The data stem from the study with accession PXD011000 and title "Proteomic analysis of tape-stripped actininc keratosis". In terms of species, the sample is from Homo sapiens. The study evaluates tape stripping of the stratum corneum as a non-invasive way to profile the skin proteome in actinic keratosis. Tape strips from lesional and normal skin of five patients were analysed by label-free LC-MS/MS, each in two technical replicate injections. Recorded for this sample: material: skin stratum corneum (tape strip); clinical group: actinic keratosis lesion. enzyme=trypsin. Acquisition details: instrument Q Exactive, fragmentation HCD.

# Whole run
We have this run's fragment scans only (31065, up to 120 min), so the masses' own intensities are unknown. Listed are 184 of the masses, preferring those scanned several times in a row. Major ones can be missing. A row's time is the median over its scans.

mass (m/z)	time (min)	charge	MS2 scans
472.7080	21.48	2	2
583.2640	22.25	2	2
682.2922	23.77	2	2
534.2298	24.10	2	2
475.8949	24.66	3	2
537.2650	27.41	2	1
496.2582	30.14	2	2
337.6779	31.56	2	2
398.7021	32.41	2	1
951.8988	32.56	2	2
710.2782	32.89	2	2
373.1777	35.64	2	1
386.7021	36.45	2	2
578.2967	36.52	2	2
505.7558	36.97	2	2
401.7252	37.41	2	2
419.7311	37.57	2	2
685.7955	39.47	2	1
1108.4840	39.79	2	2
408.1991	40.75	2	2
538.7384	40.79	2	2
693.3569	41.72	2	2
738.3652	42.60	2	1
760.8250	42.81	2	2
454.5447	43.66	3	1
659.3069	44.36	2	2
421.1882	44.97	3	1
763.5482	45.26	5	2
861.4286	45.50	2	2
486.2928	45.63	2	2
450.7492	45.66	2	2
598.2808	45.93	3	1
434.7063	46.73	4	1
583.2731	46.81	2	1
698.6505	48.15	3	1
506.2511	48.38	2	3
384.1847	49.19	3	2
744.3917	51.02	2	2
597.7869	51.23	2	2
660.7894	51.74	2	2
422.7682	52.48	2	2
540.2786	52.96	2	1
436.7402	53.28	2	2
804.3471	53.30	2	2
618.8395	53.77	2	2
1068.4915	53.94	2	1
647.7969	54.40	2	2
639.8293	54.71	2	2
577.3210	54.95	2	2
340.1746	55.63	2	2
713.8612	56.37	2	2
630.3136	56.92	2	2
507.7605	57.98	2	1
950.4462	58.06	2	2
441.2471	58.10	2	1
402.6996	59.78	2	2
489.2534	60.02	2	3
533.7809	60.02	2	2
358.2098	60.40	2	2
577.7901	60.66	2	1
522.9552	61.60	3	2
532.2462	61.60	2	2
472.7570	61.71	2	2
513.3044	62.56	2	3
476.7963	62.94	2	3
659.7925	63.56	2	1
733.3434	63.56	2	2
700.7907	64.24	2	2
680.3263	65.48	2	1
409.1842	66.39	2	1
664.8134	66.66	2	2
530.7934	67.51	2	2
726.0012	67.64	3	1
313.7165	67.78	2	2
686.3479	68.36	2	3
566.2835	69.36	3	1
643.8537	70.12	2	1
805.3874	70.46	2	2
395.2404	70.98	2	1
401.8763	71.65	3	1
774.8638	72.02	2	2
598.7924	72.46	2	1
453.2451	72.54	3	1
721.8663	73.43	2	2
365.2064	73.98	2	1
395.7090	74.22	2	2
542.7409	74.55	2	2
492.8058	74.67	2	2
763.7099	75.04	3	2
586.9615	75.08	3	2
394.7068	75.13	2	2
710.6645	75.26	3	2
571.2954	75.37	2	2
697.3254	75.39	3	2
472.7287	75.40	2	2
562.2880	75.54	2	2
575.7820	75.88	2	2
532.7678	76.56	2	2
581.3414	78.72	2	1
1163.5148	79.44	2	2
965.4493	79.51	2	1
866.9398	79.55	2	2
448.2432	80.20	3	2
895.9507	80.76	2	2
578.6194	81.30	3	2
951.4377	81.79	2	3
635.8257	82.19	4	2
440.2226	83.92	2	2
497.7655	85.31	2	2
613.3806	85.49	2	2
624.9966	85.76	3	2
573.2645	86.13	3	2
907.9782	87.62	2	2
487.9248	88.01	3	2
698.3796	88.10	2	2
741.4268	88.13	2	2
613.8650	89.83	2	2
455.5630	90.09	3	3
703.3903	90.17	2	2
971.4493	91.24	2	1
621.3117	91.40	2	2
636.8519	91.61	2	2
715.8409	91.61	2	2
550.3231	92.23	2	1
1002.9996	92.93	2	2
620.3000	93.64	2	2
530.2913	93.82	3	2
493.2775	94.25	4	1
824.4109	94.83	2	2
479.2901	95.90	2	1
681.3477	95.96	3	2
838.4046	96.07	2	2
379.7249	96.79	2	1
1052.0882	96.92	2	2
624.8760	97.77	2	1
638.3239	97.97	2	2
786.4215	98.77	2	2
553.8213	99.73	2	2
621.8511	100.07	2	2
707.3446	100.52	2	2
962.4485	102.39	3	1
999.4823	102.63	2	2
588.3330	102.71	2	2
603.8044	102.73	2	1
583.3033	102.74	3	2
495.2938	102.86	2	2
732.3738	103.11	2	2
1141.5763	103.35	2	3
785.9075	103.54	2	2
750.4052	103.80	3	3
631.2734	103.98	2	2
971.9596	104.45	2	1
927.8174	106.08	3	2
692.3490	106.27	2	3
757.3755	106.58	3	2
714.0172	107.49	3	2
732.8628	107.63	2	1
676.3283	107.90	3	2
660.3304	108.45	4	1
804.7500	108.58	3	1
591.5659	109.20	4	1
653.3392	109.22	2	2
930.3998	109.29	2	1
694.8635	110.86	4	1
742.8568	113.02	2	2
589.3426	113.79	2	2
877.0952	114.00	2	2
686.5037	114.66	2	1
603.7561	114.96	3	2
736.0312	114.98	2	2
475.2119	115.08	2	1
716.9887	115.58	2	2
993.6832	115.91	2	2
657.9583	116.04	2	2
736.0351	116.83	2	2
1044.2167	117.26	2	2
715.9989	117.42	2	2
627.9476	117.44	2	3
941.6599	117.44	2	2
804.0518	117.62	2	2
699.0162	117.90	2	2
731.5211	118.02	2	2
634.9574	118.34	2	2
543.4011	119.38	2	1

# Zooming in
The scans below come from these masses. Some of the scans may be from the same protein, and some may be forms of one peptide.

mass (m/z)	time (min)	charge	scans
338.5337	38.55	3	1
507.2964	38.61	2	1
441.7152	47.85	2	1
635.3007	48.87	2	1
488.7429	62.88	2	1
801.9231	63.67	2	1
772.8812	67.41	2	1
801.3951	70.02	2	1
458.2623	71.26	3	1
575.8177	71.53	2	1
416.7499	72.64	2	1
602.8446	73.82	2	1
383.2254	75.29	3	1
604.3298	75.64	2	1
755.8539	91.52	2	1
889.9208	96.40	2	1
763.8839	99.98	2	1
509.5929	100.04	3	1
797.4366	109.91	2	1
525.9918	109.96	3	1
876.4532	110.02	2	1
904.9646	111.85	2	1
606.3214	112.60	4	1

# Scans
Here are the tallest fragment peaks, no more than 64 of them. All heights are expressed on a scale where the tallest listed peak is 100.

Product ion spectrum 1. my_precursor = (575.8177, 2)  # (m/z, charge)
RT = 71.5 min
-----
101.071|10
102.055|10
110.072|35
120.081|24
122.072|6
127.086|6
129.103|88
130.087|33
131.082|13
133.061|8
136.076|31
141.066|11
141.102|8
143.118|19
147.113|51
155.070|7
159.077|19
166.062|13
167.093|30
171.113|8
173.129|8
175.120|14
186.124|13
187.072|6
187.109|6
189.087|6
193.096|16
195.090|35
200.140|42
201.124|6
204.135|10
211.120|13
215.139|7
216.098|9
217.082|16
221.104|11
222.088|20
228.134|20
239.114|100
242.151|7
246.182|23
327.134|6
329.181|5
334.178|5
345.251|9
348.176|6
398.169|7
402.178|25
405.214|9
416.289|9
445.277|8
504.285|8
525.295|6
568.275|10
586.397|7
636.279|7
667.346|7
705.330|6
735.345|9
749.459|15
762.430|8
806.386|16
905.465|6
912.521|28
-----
Peptide matches:
1. THYYAVAVVK [99%]
Source protein: Lactotransferrin (LTF, P02788)
Marked peaks:
- immonium H, 110.072
- y1-H2O, 129.103
- y1-NH3, 130.087
- immonium Y, 136.076
- internal-AV-CO, 143.118
- y1, 147.113
- internal-AV, 171.113
- a2, 211.120
- b2-H2O, 221.104
- b2, 239.114
- internal-AVA, 242.151
- y2, 246.182
- internal-YY, 327.134
- internal-YAV, 334.178
- y3, 345.251
- internal-YYA, 398.169
- b3, 402.178
- internal-YAVA, 405.214
- y4, 416.289
- y9^2, 525.295
- y6, 586.397
- b5, 636.279
- b6, 735.345
- y7, 749.459
- b7, 806.386
- y8, 912.521

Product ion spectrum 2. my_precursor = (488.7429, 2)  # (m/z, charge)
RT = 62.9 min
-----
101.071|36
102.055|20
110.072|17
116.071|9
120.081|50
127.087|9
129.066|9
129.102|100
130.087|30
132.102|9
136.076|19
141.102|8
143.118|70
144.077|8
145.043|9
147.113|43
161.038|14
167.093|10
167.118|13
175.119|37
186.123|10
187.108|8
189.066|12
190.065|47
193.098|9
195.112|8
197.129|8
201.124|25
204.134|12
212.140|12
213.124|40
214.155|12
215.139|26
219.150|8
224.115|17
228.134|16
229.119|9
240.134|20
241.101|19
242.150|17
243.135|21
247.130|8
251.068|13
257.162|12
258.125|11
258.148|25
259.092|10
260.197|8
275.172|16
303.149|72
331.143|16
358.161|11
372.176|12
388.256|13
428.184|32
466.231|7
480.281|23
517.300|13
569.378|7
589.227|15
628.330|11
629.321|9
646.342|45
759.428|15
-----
Peptide matches:
1. (+57.02)-C(+57.02)LEELQK [75%]
Source protein: Proteasome subunit beta type-2 (PSMB2, P49721), if the peptide is right
Marked peaks:
- immonium Q, 101.071
- immonium E, 102.055
- y1-H2O, 129.102
- y1-NH3, 130.087
- y1, 147.113
- a1, 190.065
- y2-H2O, 257.162
- y2-NH3, 258.148
- y2, 275.172
- a2, 303.149
- b2, 331.143
- internal-LEE, 372.176
- y3, 388.256
- y4, 517.300
- b4, 589.227
- y5-H2O, 628.330
- y5-NH3, 629.321
- y5, 646.342
- y6, 759.428

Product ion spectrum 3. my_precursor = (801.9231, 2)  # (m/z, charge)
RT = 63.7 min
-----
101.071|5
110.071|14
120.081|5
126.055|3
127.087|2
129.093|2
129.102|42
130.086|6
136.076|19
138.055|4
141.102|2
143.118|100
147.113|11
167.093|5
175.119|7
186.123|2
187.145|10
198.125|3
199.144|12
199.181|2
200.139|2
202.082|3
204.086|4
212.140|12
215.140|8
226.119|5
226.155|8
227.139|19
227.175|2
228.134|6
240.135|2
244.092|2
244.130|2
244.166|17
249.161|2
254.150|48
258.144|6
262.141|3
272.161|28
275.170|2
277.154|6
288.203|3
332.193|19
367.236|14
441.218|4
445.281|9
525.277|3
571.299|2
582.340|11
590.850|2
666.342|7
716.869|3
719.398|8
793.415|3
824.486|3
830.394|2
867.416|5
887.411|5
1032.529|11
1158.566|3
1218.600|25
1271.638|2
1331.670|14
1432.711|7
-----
Peptide matches:
1. (+57.02)-LTIGEGQQHHLGGAK [85%]
Source protein: Fibrinogen gamma chain (FGG, P02679)
Marked peaks:
- immonium Q, 101.071
- immonium H, 110.071
- y1-H2O, 129.102
- y1-NH3, 130.086
- a1, 143.118
- y1, 147.113
- internal-TI-CO, 187.145
- y2-H2O, 200.139
- internal-TI, 215.140
- internal-LGG, 228.134
- internal-GEG, 244.092
- a2, 244.166
- b2-H2O, 254.150
- y3-NH3, 258.144
- b2, 272.161
- y3, 275.170
- y4, 332.193
- b3-H2O, 367.236
- y5, 445.281
- b5, 571.299
- y6, 582.340
- y13^2, 666.342
- y14^2, 716.869
- y7, 719.398
- precursor-NH3^2, 793.415
- b8-NH3, 867.416
- y10, 1032.529
- b10, 1158.566
- y12, 1218.600
- b11, 1271.638
- y13, 1331.670
- y14, 1432.711

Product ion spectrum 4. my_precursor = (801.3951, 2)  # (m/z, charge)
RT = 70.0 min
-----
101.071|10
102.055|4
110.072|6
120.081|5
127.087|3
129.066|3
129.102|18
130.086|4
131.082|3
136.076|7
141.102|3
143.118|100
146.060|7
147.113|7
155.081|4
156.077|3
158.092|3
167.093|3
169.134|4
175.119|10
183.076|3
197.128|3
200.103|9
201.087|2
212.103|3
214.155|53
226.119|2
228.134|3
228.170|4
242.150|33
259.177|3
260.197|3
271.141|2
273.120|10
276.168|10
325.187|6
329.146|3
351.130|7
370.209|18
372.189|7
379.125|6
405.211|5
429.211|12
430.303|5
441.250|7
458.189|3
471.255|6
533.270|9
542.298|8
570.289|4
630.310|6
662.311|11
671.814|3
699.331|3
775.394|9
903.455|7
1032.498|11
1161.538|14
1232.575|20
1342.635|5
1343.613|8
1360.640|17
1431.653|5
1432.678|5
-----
Peptide matches:
1. (+57.02)-LAQAEEQLEQETR [70%]
Source protein: Myosin-14 (MYH14, Q7Z406), if the peptide is right
Marked peaks:
- immonium Q, 101.071
- immonium E, 102.055
- a1, 143.118
- y1-NH3, 158.092
- y1, 175.119
- internal-AE-H2O, 183.076
- internal-AQ, 200.103
- internal-AE, 201.087
- a2, 214.155
- b2, 242.150
- internal-AQA, 271.141
- y2, 276.168
- internal-QAE, 329.146
- b3, 370.209
- y3, 405.211
- b4, 441.250
- internal-QAEE, 458.189
- y4, 533.270
- a5, 542.298
- b5, 570.289
- y5, 662.311
- y11-H2O^2, 671.814
- b6, 699.331
- y6, 775.394
- y7, 903.455
- y8, 1032.498
- y9, 1161.538
- y10, 1232.575
- y11-H2O, 1342.635
- y11-NH3, 1343.613
- y11, 1360.640

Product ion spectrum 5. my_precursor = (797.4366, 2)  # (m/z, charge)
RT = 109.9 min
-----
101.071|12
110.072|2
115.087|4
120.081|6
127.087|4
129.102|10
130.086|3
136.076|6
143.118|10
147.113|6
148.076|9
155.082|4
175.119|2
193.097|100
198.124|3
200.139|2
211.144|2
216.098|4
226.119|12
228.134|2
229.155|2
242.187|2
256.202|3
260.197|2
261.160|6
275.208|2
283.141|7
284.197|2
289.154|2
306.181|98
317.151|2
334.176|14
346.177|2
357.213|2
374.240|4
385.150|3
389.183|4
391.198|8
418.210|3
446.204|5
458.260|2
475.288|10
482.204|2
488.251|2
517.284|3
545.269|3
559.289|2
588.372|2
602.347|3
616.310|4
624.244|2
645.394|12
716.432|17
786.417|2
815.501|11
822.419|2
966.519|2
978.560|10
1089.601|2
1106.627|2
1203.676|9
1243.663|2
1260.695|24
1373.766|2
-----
Peptide matches:
1. (+57.02)-YLGPQYVAGITNLK [70%]
Source protein: Lactotransferrin (LTF, P02788), if the peptide is right
Marked peaks:
- immonium Q, 101.071
- internal-GP-CO, 127.087
- y1-H2O, 129.102
- y1-NH3, 130.086
- immonium Y, 136.076
- y1, 147.113
- internal-GP, 155.082
- a1, 193.097
- internal-PQ-CO, 198.124
- internal-NL-CO, 200.139
- internal-TN, 216.098
- internal-PQ, 226.119
- internal-NL, 228.134
- y2-H2O, 242.187
- y2, 260.197
- internal-GPQ, 283.141
- a2, 306.181
- b2, 334.176
- y3-NH3, 357.213
- y3, 374.240
- internal-PQY, 389.183
- b3, 391.198
- internal-GPQY, 446.204
- y4-NH3, 458.260
- y4, 475.288
- b4, 488.251
- internal-PQYVA, 559.289
- y5, 588.372
- y11^2, 602.347
- b5, 616.310
- y6, 645.394
- y7, 716.432
- y8, 815.501
- y9, 978.560
- y10-NH3, 1089.601
- y10, 1106.627
- y11, 1203.676
- y12-NH3, 1243.663
- y12, 1260.695

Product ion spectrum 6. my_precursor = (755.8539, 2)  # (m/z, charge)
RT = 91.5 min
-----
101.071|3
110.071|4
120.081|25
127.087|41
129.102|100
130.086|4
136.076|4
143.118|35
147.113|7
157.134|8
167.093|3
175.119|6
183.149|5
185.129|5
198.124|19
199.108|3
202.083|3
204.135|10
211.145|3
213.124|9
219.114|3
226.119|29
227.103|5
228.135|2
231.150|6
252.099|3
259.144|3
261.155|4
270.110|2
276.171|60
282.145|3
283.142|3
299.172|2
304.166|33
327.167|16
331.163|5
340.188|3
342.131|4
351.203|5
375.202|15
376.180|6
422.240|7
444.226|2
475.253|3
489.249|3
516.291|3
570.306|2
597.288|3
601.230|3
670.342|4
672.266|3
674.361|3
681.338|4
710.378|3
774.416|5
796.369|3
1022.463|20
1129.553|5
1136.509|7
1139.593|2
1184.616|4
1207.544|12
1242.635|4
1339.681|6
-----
Peptide matches:
1. (+57.02)-VFANPEDC(+57.02)VAFGK [75%]
Source protein: Microsomal glutathione S-transferase 1 (MGST1, P10620), if the peptide is right
Marked peaks:
- immonium F, 120.081
- a1, 129.102
- y1-NH3, 130.086
- y1, 147.113
- internal-PE-CO, 199.108
- y2, 204.135
- internal-FA, 219.114
- internal-PE, 227.103
- a2, 276.171
- internal-ANP, 283.142
- b2, 304.166
- internal-PED, 342.131
- y3, 351.203
- b3, 375.202
- y4, 422.240
- b4, 489.249
- internal-PEDC(+57.02)V, 601.230
- internal-PEDC(+57.02)VA, 672.266
- y6, 681.338
- y7, 796.369
- y9, 1022.463
- y10, 1136.509
- y11, 1207.544

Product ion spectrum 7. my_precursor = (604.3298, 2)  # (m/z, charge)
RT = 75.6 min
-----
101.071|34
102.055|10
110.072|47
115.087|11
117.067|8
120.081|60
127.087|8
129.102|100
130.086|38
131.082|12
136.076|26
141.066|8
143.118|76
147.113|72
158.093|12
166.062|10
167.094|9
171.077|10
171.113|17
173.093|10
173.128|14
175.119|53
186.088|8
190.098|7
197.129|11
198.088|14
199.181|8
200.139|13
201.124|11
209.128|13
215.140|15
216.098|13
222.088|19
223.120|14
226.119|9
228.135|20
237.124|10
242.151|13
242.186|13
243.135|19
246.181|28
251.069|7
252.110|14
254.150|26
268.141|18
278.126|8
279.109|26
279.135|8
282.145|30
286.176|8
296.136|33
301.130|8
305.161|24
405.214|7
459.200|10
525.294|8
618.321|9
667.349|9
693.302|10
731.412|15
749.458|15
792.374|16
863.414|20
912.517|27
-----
Relative to scan 1, this peptide measures about 57.02 Da heavier. The peaks in common include that scan's y1, y2, y7, y8 and y9^2. Moved by the same mass: that scan's b2 to 296.136, b3 to 459.200, b5 to 693.302, b6 to 792.374, b7 to 863.414.
Peptide matches:
1. (+57.02)-THYYAVAVVK [75%]
2. TH(+57.02)YYAVAVVK [5%]
Source protein: Lactotransferrin (LTF, P02788)
Marked peaks for the leading candidate:
- immonium H, 110.072
- y1-H2O, 129.102
- y1-NH3, 130.086
- a1, 131.082
- immonium Y, 136.076
- y1, 147.113
- internal-AVA, 242.151
- y2, 246.181
- a2, 268.141
- b2-H2O, 278.126
- b2, 296.136
- internal-YAVA, 405.214
- b3, 459.200
- y9^2, 525.294
- b5, 693.302
- y7, 749.458
- b6, 792.374
- b7, 863.414
- y8, 912.517

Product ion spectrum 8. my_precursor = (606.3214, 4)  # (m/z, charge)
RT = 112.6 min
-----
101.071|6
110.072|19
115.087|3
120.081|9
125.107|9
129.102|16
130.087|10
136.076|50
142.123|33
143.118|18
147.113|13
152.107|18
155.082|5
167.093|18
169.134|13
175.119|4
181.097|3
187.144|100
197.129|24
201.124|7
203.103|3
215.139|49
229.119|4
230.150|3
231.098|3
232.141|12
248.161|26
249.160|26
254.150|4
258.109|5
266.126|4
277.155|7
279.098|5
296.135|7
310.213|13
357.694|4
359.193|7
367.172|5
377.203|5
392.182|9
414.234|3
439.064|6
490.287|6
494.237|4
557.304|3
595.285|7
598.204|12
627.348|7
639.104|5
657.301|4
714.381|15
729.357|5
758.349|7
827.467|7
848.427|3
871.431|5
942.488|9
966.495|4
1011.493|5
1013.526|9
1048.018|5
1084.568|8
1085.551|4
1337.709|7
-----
Peptide matches:
1. LTLYDIAH(+57.02)TPGVAADLSHIETK [70%]
2. LTLYD(+57.02)IAHTPGVAADLSHIETK [5%]
Source protein: Malate dehydrogenase, mitochondrial (MDH2, P40926), if the peptide is right
Marked peaks for the leading candidate:
- immonium H, 110.072
- y1-H2O, 129.102
- y1-NH3, 130.087
- immonium Y, 136.076
- y1, 147.113
- internal-PG, 155.082
- a2, 187.144
- b2-H2O, 197.129
- internal-LS, 201.124
- internal-ET-CO, 203.103
- b2, 215.139
- internal-DI, 229.119
- y2-H2O, 230.150
- internal-ET, 231.098
- y2, 248.161
- internal-LY-CO, 249.160
- internal-PGV, 254.150
- internal-AAD, 258.109
- internal-AH(+57.02), 266.126
- internal-LY, 277.155
- internal-YD, 279.098
- internal-H(+57.02)T, 296.135
- b3-H2O, 310.213
- y6^2, 357.694
- y3-H2O, 359.193
- internal-AH(+57.02)T, 367.172
- y3, 377.203
- internal-LYD, 392.182
- y7^2, 414.234
- y4, 490.287
- internal-DIAH(+57.02), 494.237
- y5, 627.348
- y6, 714.381
- y7, 827.467
- y8, 942.488
- y18^2, 966.495
- y9, 1013.526
- y19^2, 1048.018
- y10, 1084.568
- b9, 1085.551
- y13, 1337.709

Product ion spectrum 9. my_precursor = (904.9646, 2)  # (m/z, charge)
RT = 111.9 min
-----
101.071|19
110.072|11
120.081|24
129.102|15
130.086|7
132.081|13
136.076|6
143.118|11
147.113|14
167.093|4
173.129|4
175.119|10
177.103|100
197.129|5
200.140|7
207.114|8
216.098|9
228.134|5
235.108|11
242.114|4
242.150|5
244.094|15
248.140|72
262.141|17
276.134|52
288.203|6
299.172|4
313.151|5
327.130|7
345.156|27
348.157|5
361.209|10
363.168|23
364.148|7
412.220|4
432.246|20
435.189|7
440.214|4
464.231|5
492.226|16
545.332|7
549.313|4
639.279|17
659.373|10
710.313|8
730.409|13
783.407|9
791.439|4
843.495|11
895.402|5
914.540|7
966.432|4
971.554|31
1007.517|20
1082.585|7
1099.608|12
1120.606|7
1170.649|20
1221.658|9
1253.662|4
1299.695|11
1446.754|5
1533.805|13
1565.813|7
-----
Peptide matches:
1. (+57.02)-FASFEAQGALANIAVDK [70%]
Source protein: HLA class II histocompatibility antigen, DR alpha chain (HLA-DRA, P01903), if the peptide is right
Marked peaks:
- immonium Q, 101.071
- immonium F, 120.081
- y1-H2O, 129.102
- y1-NH3, 130.086
- y1, 147.113
- a1, 177.103
- internal-NI-CO, 200.140
- internal-SF-CO, 207.114
- internal-NI, 228.134
- internal-SF, 235.108
- internal-GAL, 242.150
- a2, 248.140
- y2, 262.141
- b2, 276.134
- internal-LAN, 299.172
- b3-H2O, 345.156
- internal-FEA, 348.157
- y3, 361.209
- b3, 363.168
- internal-SFE, 364.148
- y4, 432.246
- internal-ASFE, 435.189
- b4-H2O, 492.226
- y5, 545.332
- b5, 639.279
- y6, 659.373
- b6, 710.313
- y7, 730.409
- y8, 843.495
- b8, 895.402
- y9, 914.540
- b9, 966.432
- y10, 971.554
- y11-NH3, 1082.585
- y11, 1099.608
- y12, 1170.649
- y13, 1299.695
- y14, 1446.754
- y15, 1533.805

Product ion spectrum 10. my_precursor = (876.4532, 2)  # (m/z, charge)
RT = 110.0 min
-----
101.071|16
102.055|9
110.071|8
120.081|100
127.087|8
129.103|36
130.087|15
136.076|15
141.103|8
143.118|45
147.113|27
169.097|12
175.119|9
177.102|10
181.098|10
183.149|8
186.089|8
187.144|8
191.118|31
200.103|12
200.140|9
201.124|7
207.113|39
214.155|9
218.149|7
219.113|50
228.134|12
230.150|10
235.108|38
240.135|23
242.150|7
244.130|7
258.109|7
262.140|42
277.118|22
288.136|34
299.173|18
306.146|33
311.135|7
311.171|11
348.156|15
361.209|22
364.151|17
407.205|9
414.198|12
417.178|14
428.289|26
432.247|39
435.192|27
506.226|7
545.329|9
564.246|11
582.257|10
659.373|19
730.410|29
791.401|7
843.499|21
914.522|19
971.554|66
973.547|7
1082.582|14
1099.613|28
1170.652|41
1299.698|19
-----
Peptide matches:
1. FASFEAQGALANIAVDK [99%]
Source protein: HLA class II histocompatibility antigen, DR alpha chain (HLA-DRA, P01903)
Marked peaks:
- immonium Q, 101.071
- immonium E, 102.055
- immonium F, 120.081
- y1-H2O, 129.103
- y1-NH3, 130.087
- y1, 147.113
- internal-QG, 186.089
- a2, 191.118
- internal-AQ, 200.103
- internal-NI-CO, 200.140
- internal-SF-CO, 207.113
- b2, 219.113
- internal-NI, 228.134
- internal-SF, 235.108
- internal-GAL, 242.150
- y2-H2O, 244.130
- y2, 262.140
- internal-FE, 277.118
- b3-H2O, 288.136
- internal-LAN, 299.173
- b3, 306.146
- internal-FEA, 348.156
- y3, 361.209
- internal-SFE, 364.151
- y4, 432.247
- y5, 545.329
- b5-H2O, 564.246
- b5, 582.257
- y6, 659.373
- y7, 730.410
- y8, 843.499
- y10, 971.554
- y11-NH3, 1082.582
- y11, 1099.613
- y12, 1170.652
- y13, 1299.698

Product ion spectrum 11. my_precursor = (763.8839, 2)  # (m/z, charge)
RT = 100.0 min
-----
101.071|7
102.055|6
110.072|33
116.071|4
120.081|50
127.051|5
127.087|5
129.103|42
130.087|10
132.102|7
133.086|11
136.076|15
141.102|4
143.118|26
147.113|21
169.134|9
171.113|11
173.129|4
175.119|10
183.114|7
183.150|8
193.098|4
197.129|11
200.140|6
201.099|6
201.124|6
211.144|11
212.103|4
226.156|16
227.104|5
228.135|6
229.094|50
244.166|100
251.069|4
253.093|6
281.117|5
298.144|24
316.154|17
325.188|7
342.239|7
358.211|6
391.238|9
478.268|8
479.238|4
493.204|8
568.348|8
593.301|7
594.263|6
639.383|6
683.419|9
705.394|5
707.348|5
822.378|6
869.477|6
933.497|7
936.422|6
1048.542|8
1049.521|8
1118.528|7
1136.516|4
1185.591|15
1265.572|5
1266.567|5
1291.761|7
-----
Peptide matches:
1. (+57.02)-NGIHDLDNISFPK [70%]
Source protein: Proteasome subunit beta type-2 (PSMB2, P49721), if the peptide is right
Marked peaks:
- immonium H, 110.072
- immonium F, 120.081
- y1-H2O, 129.103
- y1-NH3, 130.087
- internal-GI-CO, 143.118
- y1, 147.113
- internal-GI, 171.113
- internal-IS-CO, 173.129
- internal-IS-H2O, 183.114
- internal-NI-CO, 200.140
- a2, 201.099
- internal-IS, 201.124
- y2-H2O, 226.156
- internal-NI, 228.135
- b2, 229.094
- y2, 244.166
- internal-HD, 253.093
- y3, 391.238
- y4, 478.268
- b4, 479.238
- y10^2, 593.301
- b5, 594.263
- y6, 705.394
- b6, 707.348
- b7, 822.378
- y8, 933.497
- b8, 936.422
- y9, 1048.542
- b10-H2O, 1118.528
- y10, 1185.591
- b11-NH3, 1266.567

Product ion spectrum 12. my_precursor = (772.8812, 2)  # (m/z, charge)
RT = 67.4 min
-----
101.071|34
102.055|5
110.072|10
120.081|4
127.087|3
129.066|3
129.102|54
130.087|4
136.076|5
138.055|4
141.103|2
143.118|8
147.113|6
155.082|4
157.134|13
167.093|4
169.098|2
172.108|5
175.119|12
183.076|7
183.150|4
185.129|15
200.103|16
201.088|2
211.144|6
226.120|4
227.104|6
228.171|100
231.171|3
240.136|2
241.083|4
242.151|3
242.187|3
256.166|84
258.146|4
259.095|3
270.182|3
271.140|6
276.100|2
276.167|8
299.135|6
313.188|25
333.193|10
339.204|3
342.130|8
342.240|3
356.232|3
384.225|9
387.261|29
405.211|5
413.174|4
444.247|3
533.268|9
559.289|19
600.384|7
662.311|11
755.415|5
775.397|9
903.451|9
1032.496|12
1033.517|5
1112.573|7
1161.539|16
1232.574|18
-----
Peptide matches:
1. LAQAEEQLEQETR [99%]
Source protein: Myosin-14 (MYH14, Q7Z406)
Marked peaks:
- immonium Q, 101.071
- immonium E, 102.055
- a2, 157.134
- y1, 175.119
- b2, 185.129
- internal-AQA, 271.140
- y2, 276.167
- b3, 313.188
- a4, 356.232
- b4, 384.225
- y3, 405.211
- y4, 533.268
- y5, 662.311
- y6, 775.397
- y7, 903.451
- y8, 1032.496
- y9, 1161.539
- y10, 1232.574

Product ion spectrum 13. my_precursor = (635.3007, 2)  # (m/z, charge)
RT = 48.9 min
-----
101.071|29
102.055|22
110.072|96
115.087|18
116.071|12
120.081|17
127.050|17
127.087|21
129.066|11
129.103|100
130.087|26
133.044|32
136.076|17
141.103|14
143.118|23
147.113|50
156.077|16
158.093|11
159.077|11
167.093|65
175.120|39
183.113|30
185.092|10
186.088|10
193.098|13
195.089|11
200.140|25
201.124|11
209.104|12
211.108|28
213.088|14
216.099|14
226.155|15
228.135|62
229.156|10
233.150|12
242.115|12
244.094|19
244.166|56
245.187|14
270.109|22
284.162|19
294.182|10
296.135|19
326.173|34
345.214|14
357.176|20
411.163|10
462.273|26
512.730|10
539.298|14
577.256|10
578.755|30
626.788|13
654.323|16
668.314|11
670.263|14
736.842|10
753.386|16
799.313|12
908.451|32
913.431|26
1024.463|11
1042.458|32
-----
Peptide matches:
1. LNEC(+57.02)VDH(+57.02)TPK [75%]
Source protein: Glutathione S-transferase omega-1 (GSTO1, P78417), if the peptide is right
Marked peaks:
- immonium E, 102.055
- immonium H, 110.072
- y1-H2O, 129.103
- y1-NH3, 130.087
- immonium C(cam), 133.044
- y1, 147.113
- a2, 200.140
- b2-NH3, 211.108
- y2-H2O, 226.155
- b2, 228.135
- y2, 244.166
- y3, 345.214
- b3, 357.176
- internal-DH(+57.02)T, 411.163
- y8-H2O^2, 512.730
- y4, 539.298
- y9^2, 578.755
- precursor-NH3^2, 626.788
- y5, 654.323
- y6, 753.386
- y7, 913.431
- y8-H2O, 1024.463
- y8, 1042.458

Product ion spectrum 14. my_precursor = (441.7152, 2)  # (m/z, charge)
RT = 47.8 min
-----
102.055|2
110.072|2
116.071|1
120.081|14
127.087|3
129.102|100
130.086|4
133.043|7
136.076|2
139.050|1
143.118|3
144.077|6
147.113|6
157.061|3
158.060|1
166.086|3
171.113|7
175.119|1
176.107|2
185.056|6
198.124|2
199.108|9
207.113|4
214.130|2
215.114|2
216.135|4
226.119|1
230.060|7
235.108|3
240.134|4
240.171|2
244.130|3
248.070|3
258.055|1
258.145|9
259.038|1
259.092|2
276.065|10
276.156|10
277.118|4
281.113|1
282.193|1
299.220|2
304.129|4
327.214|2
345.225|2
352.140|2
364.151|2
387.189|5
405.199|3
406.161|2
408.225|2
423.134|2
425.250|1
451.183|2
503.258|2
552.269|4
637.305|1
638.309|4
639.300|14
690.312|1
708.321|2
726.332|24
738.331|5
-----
Peptide matches:
1. (+57.02)-VSSFEEK [85%]
Source protein: Malate dehydrogenase, mitochondrial (MDH2, P40926)
Marked peaks:
- immonium E, 102.055
- immonium F, 120.081
- a1, 129.102
- y1-NH3, 130.086
- y1, 147.113
- internal-SF-CO, 207.113
- a2, 216.135
- b2-H2O, 226.119
- internal-SF, 235.108
- b2, 244.130
- y2-H2O, 258.145
- internal-EE, 259.092
- y2, 276.156
- internal-FE, 277.118
- internal-SFE, 364.151
- y3-H2O, 387.189
- y3, 405.199
- internal-FEE, 406.161
- internal-SSFE, 451.183
- y4, 552.269
- y5, 639.300
- y6-H2O, 708.321
- y6, 726.332

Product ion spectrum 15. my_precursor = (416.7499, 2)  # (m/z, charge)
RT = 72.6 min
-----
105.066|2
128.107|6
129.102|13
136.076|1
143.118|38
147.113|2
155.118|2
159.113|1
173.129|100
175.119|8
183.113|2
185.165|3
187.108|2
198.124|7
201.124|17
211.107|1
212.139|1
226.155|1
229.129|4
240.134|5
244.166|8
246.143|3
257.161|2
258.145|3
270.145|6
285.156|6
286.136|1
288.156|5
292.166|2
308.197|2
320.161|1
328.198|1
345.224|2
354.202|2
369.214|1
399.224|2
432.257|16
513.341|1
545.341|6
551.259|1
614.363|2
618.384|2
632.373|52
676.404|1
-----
Peptide matches:
1. SISISVAR [85%]
Source protein: Keratin, type II cytoskeletal 1 (KRT1, P04264) (or a close relative)
Marked peaks:
- internal-SV-CO, 159.113
- a2, 173.129
- y1, 175.119
- b2-H2O, 183.113
- internal-SV, 187.108
- b2, 201.124
- y2-NH3, 229.129
- internal-SVA-H2O, 240.134
- internal-SVA, 258.145
- b3-H2O, 270.145
- b3, 288.156
- y3-NH3, 328.198
- y3, 345.224
- y4, 432.257
- y5, 545.341
- y6-H2O, 614.363
- y6, 632.373

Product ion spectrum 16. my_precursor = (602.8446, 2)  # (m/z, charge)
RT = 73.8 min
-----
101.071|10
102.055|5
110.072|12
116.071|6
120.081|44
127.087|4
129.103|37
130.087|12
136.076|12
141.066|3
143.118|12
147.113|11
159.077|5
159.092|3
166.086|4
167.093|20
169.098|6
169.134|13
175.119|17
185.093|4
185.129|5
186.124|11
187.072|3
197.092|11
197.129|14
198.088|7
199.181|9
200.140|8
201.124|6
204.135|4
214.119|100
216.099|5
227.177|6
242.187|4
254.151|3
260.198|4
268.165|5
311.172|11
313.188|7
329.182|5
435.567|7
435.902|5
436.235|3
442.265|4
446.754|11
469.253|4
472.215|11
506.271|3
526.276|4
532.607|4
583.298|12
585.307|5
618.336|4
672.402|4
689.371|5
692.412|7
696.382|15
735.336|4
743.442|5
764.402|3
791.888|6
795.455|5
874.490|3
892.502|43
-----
Peptide matches:
1. VNVPVIGGH(+57.02)AGK [70%]
Source protein: Malate dehydrogenase, mitochondrial (MDH2, P40926), if the peptide is right
Marked peaks:
- immonium H, 110.072
- y1-H2O, 129.103
- y1-NH3, 130.087
- y1, 147.113
- internal-VP-CO, 169.134
- a2, 186.124
- b2-NH3, 197.092
- internal-VP, 197.129
- y2, 204.135
- b2, 214.119
- internal-NVP, 311.172
- b3, 313.188
- y9^2, 446.754
- y4, 469.253
- y5, 526.276
- y6, 583.298
- internal-PVIGGH(+57.02), 618.336
- y7, 696.382
- y8, 795.455
- y9, 892.502

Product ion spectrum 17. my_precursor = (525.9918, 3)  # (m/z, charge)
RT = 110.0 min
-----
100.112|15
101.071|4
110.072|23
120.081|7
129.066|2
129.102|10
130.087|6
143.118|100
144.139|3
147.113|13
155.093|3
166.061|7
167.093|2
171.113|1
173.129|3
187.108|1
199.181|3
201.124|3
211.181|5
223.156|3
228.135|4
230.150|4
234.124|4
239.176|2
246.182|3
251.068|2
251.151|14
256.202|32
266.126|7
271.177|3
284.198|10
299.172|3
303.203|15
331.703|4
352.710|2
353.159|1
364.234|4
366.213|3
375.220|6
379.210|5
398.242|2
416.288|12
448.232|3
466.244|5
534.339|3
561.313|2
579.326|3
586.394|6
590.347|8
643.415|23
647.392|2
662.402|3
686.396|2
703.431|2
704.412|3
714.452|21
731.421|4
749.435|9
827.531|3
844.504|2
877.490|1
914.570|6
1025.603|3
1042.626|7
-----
Peptide matches:
1. (+57.02)-LLIHQSLAGGIIGVK [85%]
Source protein: Heterogeneous nuclear ribonucleoprotein K (HNRNPK, P61978)
Marked peaks:
- immonium Q, 101.071
- immonium H, 110.072
- internal-AG, 129.066
- y1-H2O, 129.102
- y1-NH3, 130.087
- a1, 143.118
- y1, 147.113
- b1, 171.113
- internal-SL-CO, 173.129
- internal-SL, 201.124
- internal-IH-CO, 223.156
- internal-GGI, 228.135
- y2, 246.182
- internal-IH, 251.151
- a2, 256.202
- internal-HQ, 266.126
- b2, 284.198
- internal-LAGG, 299.172
- y3, 303.203
- b5^2, 331.703
- internal-HQS, 353.159
- internal-LIH, 364.234
- b6-H2O^2, 366.213
- b6^2, 375.220
- internal-IHQ, 379.210
- y4, 416.288
- internal-IHQS, 466.244
- b4, 534.339
- y6, 586.394
- y12^2, 590.347
- y7, 643.415
- b5, 662.402
- y14^2, 703.431
- y8, 714.452
- b6-H2O, 731.421
- b6, 749.435
- y9, 827.531
- b7-H2O, 844.504
- y10, 914.570
- y11-NH3, 1025.603
- y11, 1042.626

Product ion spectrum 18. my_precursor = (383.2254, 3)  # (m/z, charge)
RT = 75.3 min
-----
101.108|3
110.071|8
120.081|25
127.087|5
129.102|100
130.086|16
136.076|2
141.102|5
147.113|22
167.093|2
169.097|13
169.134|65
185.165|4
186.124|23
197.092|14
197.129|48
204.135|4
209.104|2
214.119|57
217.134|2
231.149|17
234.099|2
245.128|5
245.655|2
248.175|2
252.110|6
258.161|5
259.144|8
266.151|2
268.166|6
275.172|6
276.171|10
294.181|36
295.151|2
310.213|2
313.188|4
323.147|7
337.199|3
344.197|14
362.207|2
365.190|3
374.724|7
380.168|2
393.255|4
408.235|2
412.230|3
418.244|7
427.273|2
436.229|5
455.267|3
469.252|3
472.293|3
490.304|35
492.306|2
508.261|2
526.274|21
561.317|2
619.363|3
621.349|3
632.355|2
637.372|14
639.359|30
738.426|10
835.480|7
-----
Peptide matches:
1. VNVPVIGGHAGK [99%]
Source protein: Malate dehydrogenase, mitochondrial (MDH2, P40926)
Marked peaks:
- immonium K, 101.108
- immonium H, 110.071
- y1-H2O, 129.102
- y1-NH3, 130.086
- y1, 147.113
- a2, 186.124
- b2-NH3, 197.092
- y2, 204.135
- b2, 214.119
- internal-GGH, 252.110
- y3, 275.172
- internal-PVI, 310.213
- b3, 313.188
- internal-GGHA, 323.147
- y4, 412.230
- y9^2, 418.244
- y5, 469.252
- y6, 526.274
- internal-PVIGGH, 561.317
- y7, 639.359
- y8, 738.426
- y9, 835.480

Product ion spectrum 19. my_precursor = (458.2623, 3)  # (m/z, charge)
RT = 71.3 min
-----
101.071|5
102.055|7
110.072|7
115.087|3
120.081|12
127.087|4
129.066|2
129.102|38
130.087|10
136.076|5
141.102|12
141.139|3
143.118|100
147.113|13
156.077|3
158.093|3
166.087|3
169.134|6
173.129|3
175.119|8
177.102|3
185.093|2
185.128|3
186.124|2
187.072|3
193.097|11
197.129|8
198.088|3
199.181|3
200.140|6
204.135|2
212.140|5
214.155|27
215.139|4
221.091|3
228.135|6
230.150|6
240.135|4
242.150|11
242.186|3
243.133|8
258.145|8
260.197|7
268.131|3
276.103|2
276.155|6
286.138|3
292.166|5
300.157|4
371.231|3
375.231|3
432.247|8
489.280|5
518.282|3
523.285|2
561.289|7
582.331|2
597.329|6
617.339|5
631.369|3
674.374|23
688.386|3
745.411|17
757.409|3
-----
Peptide matches:
1. (+57.02)-KKLEGELEELK [30%]
Source protein: Myosin-14 (MYH14, Q7Z406), if the peptide is right
Marked peaks:
- immonium E, 102.055
- y1-H2O, 129.102
- y1-NH3, 130.087
- y1, 147.113
- b1, 186.124
- b3^2, 214.155
- y2-H2O, 242.186
- y2, 260.197
- y3-H2O, 371.231
- y4, 518.282
- y5, 631.369

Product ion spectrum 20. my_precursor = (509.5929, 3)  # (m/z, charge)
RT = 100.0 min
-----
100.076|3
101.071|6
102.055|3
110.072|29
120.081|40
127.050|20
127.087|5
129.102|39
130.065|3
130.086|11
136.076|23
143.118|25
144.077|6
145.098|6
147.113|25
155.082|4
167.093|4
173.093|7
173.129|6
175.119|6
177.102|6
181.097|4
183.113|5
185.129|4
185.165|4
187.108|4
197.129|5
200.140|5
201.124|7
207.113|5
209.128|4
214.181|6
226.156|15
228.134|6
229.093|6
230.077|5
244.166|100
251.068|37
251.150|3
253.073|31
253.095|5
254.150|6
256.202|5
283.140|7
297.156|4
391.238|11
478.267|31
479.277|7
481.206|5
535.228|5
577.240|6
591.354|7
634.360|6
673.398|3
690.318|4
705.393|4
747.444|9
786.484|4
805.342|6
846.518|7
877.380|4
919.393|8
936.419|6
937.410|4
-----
Peptide matches:
1. (+57.02)-NGIHDLDNISFPK [65%]
Source protein: Proteasome subunit beta type-2 (PSMB2, P49721), if the peptide is right
Marked peaks:
- immonium H, 110.072
- immonium F, 120.081
- y1-H2O, 129.102
- y1-NH3, 130.086
- a1, 144.077
- y1, 147.113
- internal-IS-CO, 173.129
- internal-IS-H2O, 183.113
- internal-NI-CO, 200.140
- internal-IS, 201.124
- y2-H2O, 226.156
- internal-NI, 228.134
- b2, 229.093
- internal-DN, 230.077
- y2, 244.166
- internal-IH, 251.150
- internal-HD, 253.095
- y3, 391.238
- y4, 478.267
- internal-HDLD, 481.206
- b5-NH3, 577.240
- y5, 591.354
- b6-NH3, 690.318
- y6, 705.393
- b7-NH3, 805.342
- b8-NH3, 919.393
- b8, 936.419

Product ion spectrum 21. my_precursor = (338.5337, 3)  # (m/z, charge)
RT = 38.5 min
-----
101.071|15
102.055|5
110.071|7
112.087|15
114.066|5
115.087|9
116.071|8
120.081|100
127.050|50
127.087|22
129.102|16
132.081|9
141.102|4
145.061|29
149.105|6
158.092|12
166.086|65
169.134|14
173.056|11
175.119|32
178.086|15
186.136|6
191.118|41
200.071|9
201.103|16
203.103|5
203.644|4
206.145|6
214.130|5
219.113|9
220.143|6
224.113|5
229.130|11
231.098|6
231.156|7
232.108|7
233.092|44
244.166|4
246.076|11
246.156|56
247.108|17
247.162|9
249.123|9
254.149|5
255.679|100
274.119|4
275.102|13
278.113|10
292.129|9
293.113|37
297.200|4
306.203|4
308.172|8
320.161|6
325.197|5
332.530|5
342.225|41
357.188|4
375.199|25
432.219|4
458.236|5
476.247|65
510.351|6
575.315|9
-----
Peptide matches:
1. (+57.02)-RKPVTEAR [80%]
Source protein: Lactotransferrin (LTF, P02788), if the peptide is right
Marked peaks:
- immonium E, 102.055
- immonium R-NH3, 112.087
- y1-NH3, 158.092
- y1, 175.119
- a1, 186.136
- b1, 214.130
- b3^2, 220.143
- y2-NH3, 229.130
- y2, 246.156
- b2-NH3, 325.197
- precursor-H2O^3, 332.530
- b2, 342.225
- y3-H2O, 357.188
- y3, 375.199
- y4-H2O, 458.236
- y4, 476.247
- y5, 575.315

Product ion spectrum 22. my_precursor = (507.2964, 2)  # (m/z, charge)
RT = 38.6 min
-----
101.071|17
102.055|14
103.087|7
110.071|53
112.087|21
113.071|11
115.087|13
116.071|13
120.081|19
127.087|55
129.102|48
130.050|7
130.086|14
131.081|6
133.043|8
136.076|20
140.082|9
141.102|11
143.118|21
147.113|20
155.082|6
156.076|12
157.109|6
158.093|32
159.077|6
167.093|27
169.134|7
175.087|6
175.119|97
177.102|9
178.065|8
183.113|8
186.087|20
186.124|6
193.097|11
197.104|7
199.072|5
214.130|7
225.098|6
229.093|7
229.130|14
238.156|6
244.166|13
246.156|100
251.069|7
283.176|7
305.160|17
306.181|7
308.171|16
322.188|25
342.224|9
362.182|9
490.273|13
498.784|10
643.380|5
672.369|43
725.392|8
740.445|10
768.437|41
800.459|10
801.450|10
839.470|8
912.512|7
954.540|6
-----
Peptide matches:
1. (+57.02)-RKPVTEAR [85%]
Source protein: Lactotransferrin (LTF, P02788)
Marked peaks:
- immonium E, 102.055
- immonium R-NH3, 112.087
- y1-H2O, 157.109
- y1-NH3, 158.093
- y1, 175.119
- b1, 214.130
- y2-NH3, 229.130
- y2, 246.156
- b2, 342.224
- precursor-NH3^2, 498.784
- y6, 672.369
- a6, 740.445
- b6, 768.437
- y7, 800.459
- b7, 839.470

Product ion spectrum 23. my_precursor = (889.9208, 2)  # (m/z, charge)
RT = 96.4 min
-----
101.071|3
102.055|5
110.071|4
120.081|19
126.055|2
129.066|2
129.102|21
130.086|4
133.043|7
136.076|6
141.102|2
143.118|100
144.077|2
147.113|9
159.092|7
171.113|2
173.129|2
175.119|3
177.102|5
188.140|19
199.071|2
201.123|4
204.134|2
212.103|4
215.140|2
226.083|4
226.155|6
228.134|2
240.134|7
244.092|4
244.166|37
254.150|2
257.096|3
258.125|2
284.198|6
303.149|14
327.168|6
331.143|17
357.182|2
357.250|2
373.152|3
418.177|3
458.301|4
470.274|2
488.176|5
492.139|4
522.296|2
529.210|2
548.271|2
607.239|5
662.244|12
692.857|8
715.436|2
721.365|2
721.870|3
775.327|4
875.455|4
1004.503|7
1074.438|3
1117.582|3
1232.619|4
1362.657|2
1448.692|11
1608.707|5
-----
Peptide matches:
1. (+57.02)-IC(+57.02)SEDIEC(+57.02)SGLTIPK [90%]
Source protein: Plakophilin-1 (PKP1, Q13835)
Marked peaks:
- immonium E, 102.055
- y1-H2O, 129.102
- y1-NH3, 130.086
- immonium C(cam), 133.043
- a1, 143.118
- y1, 147.113
- b1, 171.113
- internal-LT, 215.140
- y2-H2O, 226.155
- y2, 244.166
- a2, 303.149
- b2, 331.143
- y3, 357.250
- b3, 418.177
- y4, 458.301
- internal-C(+57.02)SED, 492.139
- b4-H2O, 529.210
- b5, 662.244
- y7, 715.436
- b6, 775.327
- y8, 875.455
- y9, 1004.503
- y10, 1117.582
- y11, 1232.619
- y13, 1448.692
- y14, 1608.707

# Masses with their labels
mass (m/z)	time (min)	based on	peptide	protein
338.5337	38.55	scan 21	(+57.02)-RKPVTEAR (uncertain)	LTF, if the peptide is right
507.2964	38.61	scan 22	(+57.02)-RKPVTEAR	LTF
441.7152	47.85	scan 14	(+57.02)-VSSFEEK	MDH2
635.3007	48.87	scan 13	LNEC(+57.02)VDH(+57.02)TPK (uncertain)	GSTO1, if the peptide is right
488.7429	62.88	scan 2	(+57.02)-C(+57.02)LEELQK (uncertain)	PSMB2, if the peptide is right
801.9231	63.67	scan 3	(+57.02)-LTIGEGQQHHLGGAK	FGG
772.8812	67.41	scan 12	LAQAEEQLEQETR	MYH14
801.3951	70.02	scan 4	(+57.02)-LAQAEEQLEQETR (uncertain)	MYH14, if the peptide is right
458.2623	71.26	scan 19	(+57.02)-KKLEGELEELK (only a guess)	MYH14, if the peptide is right
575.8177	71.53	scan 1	THYYAVAVVK	LTF
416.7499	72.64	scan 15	SISISVAR	KRT1 (or a close relative)
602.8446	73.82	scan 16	VNVPVIGGH(+57.02)AGK (uncertain)	MDH2, if the peptide is right
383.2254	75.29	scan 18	VNVPVIGGHAGK	MDH2
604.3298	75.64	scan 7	(+57.02)-THYYAVAVVK (site uncertain)	LTF
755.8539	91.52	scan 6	(+57.02)-VFANPEDC(+57.02)VAFGK (uncertain)	MGST1, if the peptide is right
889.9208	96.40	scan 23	(+57.02)-IC(+57.02)SEDIEC(+57.02)SGLTIPK	PKP1
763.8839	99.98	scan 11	(+57.02)-NGIHDLDNISFPK (uncertain)	PSMB2, if the peptide is right
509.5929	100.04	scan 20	(+57.02)-NGIHDLDNISFPK (uncertain)	PSMB2, if the peptide is right
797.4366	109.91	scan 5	(+57.02)-YLGPQYVAGITNLK (uncertain)	LTF, if the peptide is right
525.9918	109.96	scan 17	(+57.02)-LLIHQSLAGGIIGVK	HNRNPK
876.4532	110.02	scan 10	FASFEAQGALANIAVDK	HLA-DRA
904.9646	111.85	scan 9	(+57.02)-FASFEAQGALANIAVDK (uncertain)	HLA-DRA, if the peptide is right
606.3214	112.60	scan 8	LTLYDIAH(+57.02)TPGVAADLSHIETK (uncertain)	MDH2, if the peptide is right

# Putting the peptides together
- Scans 1, 7 and 22: 2 peptides of Lactotransferrin (LTF, P02788). These scans cover residues 109-118 and 599-606 of its 710 residues. Scans 5 and 21 may belong here too.
- Scans 14 and 18: 2 peptides of Malate dehydrogenase, mitochondrial (MDH2, P40926). These scans cover residues 192-203 and 308-314 of its 338 residues. Scans 8 and 16 may belong here too.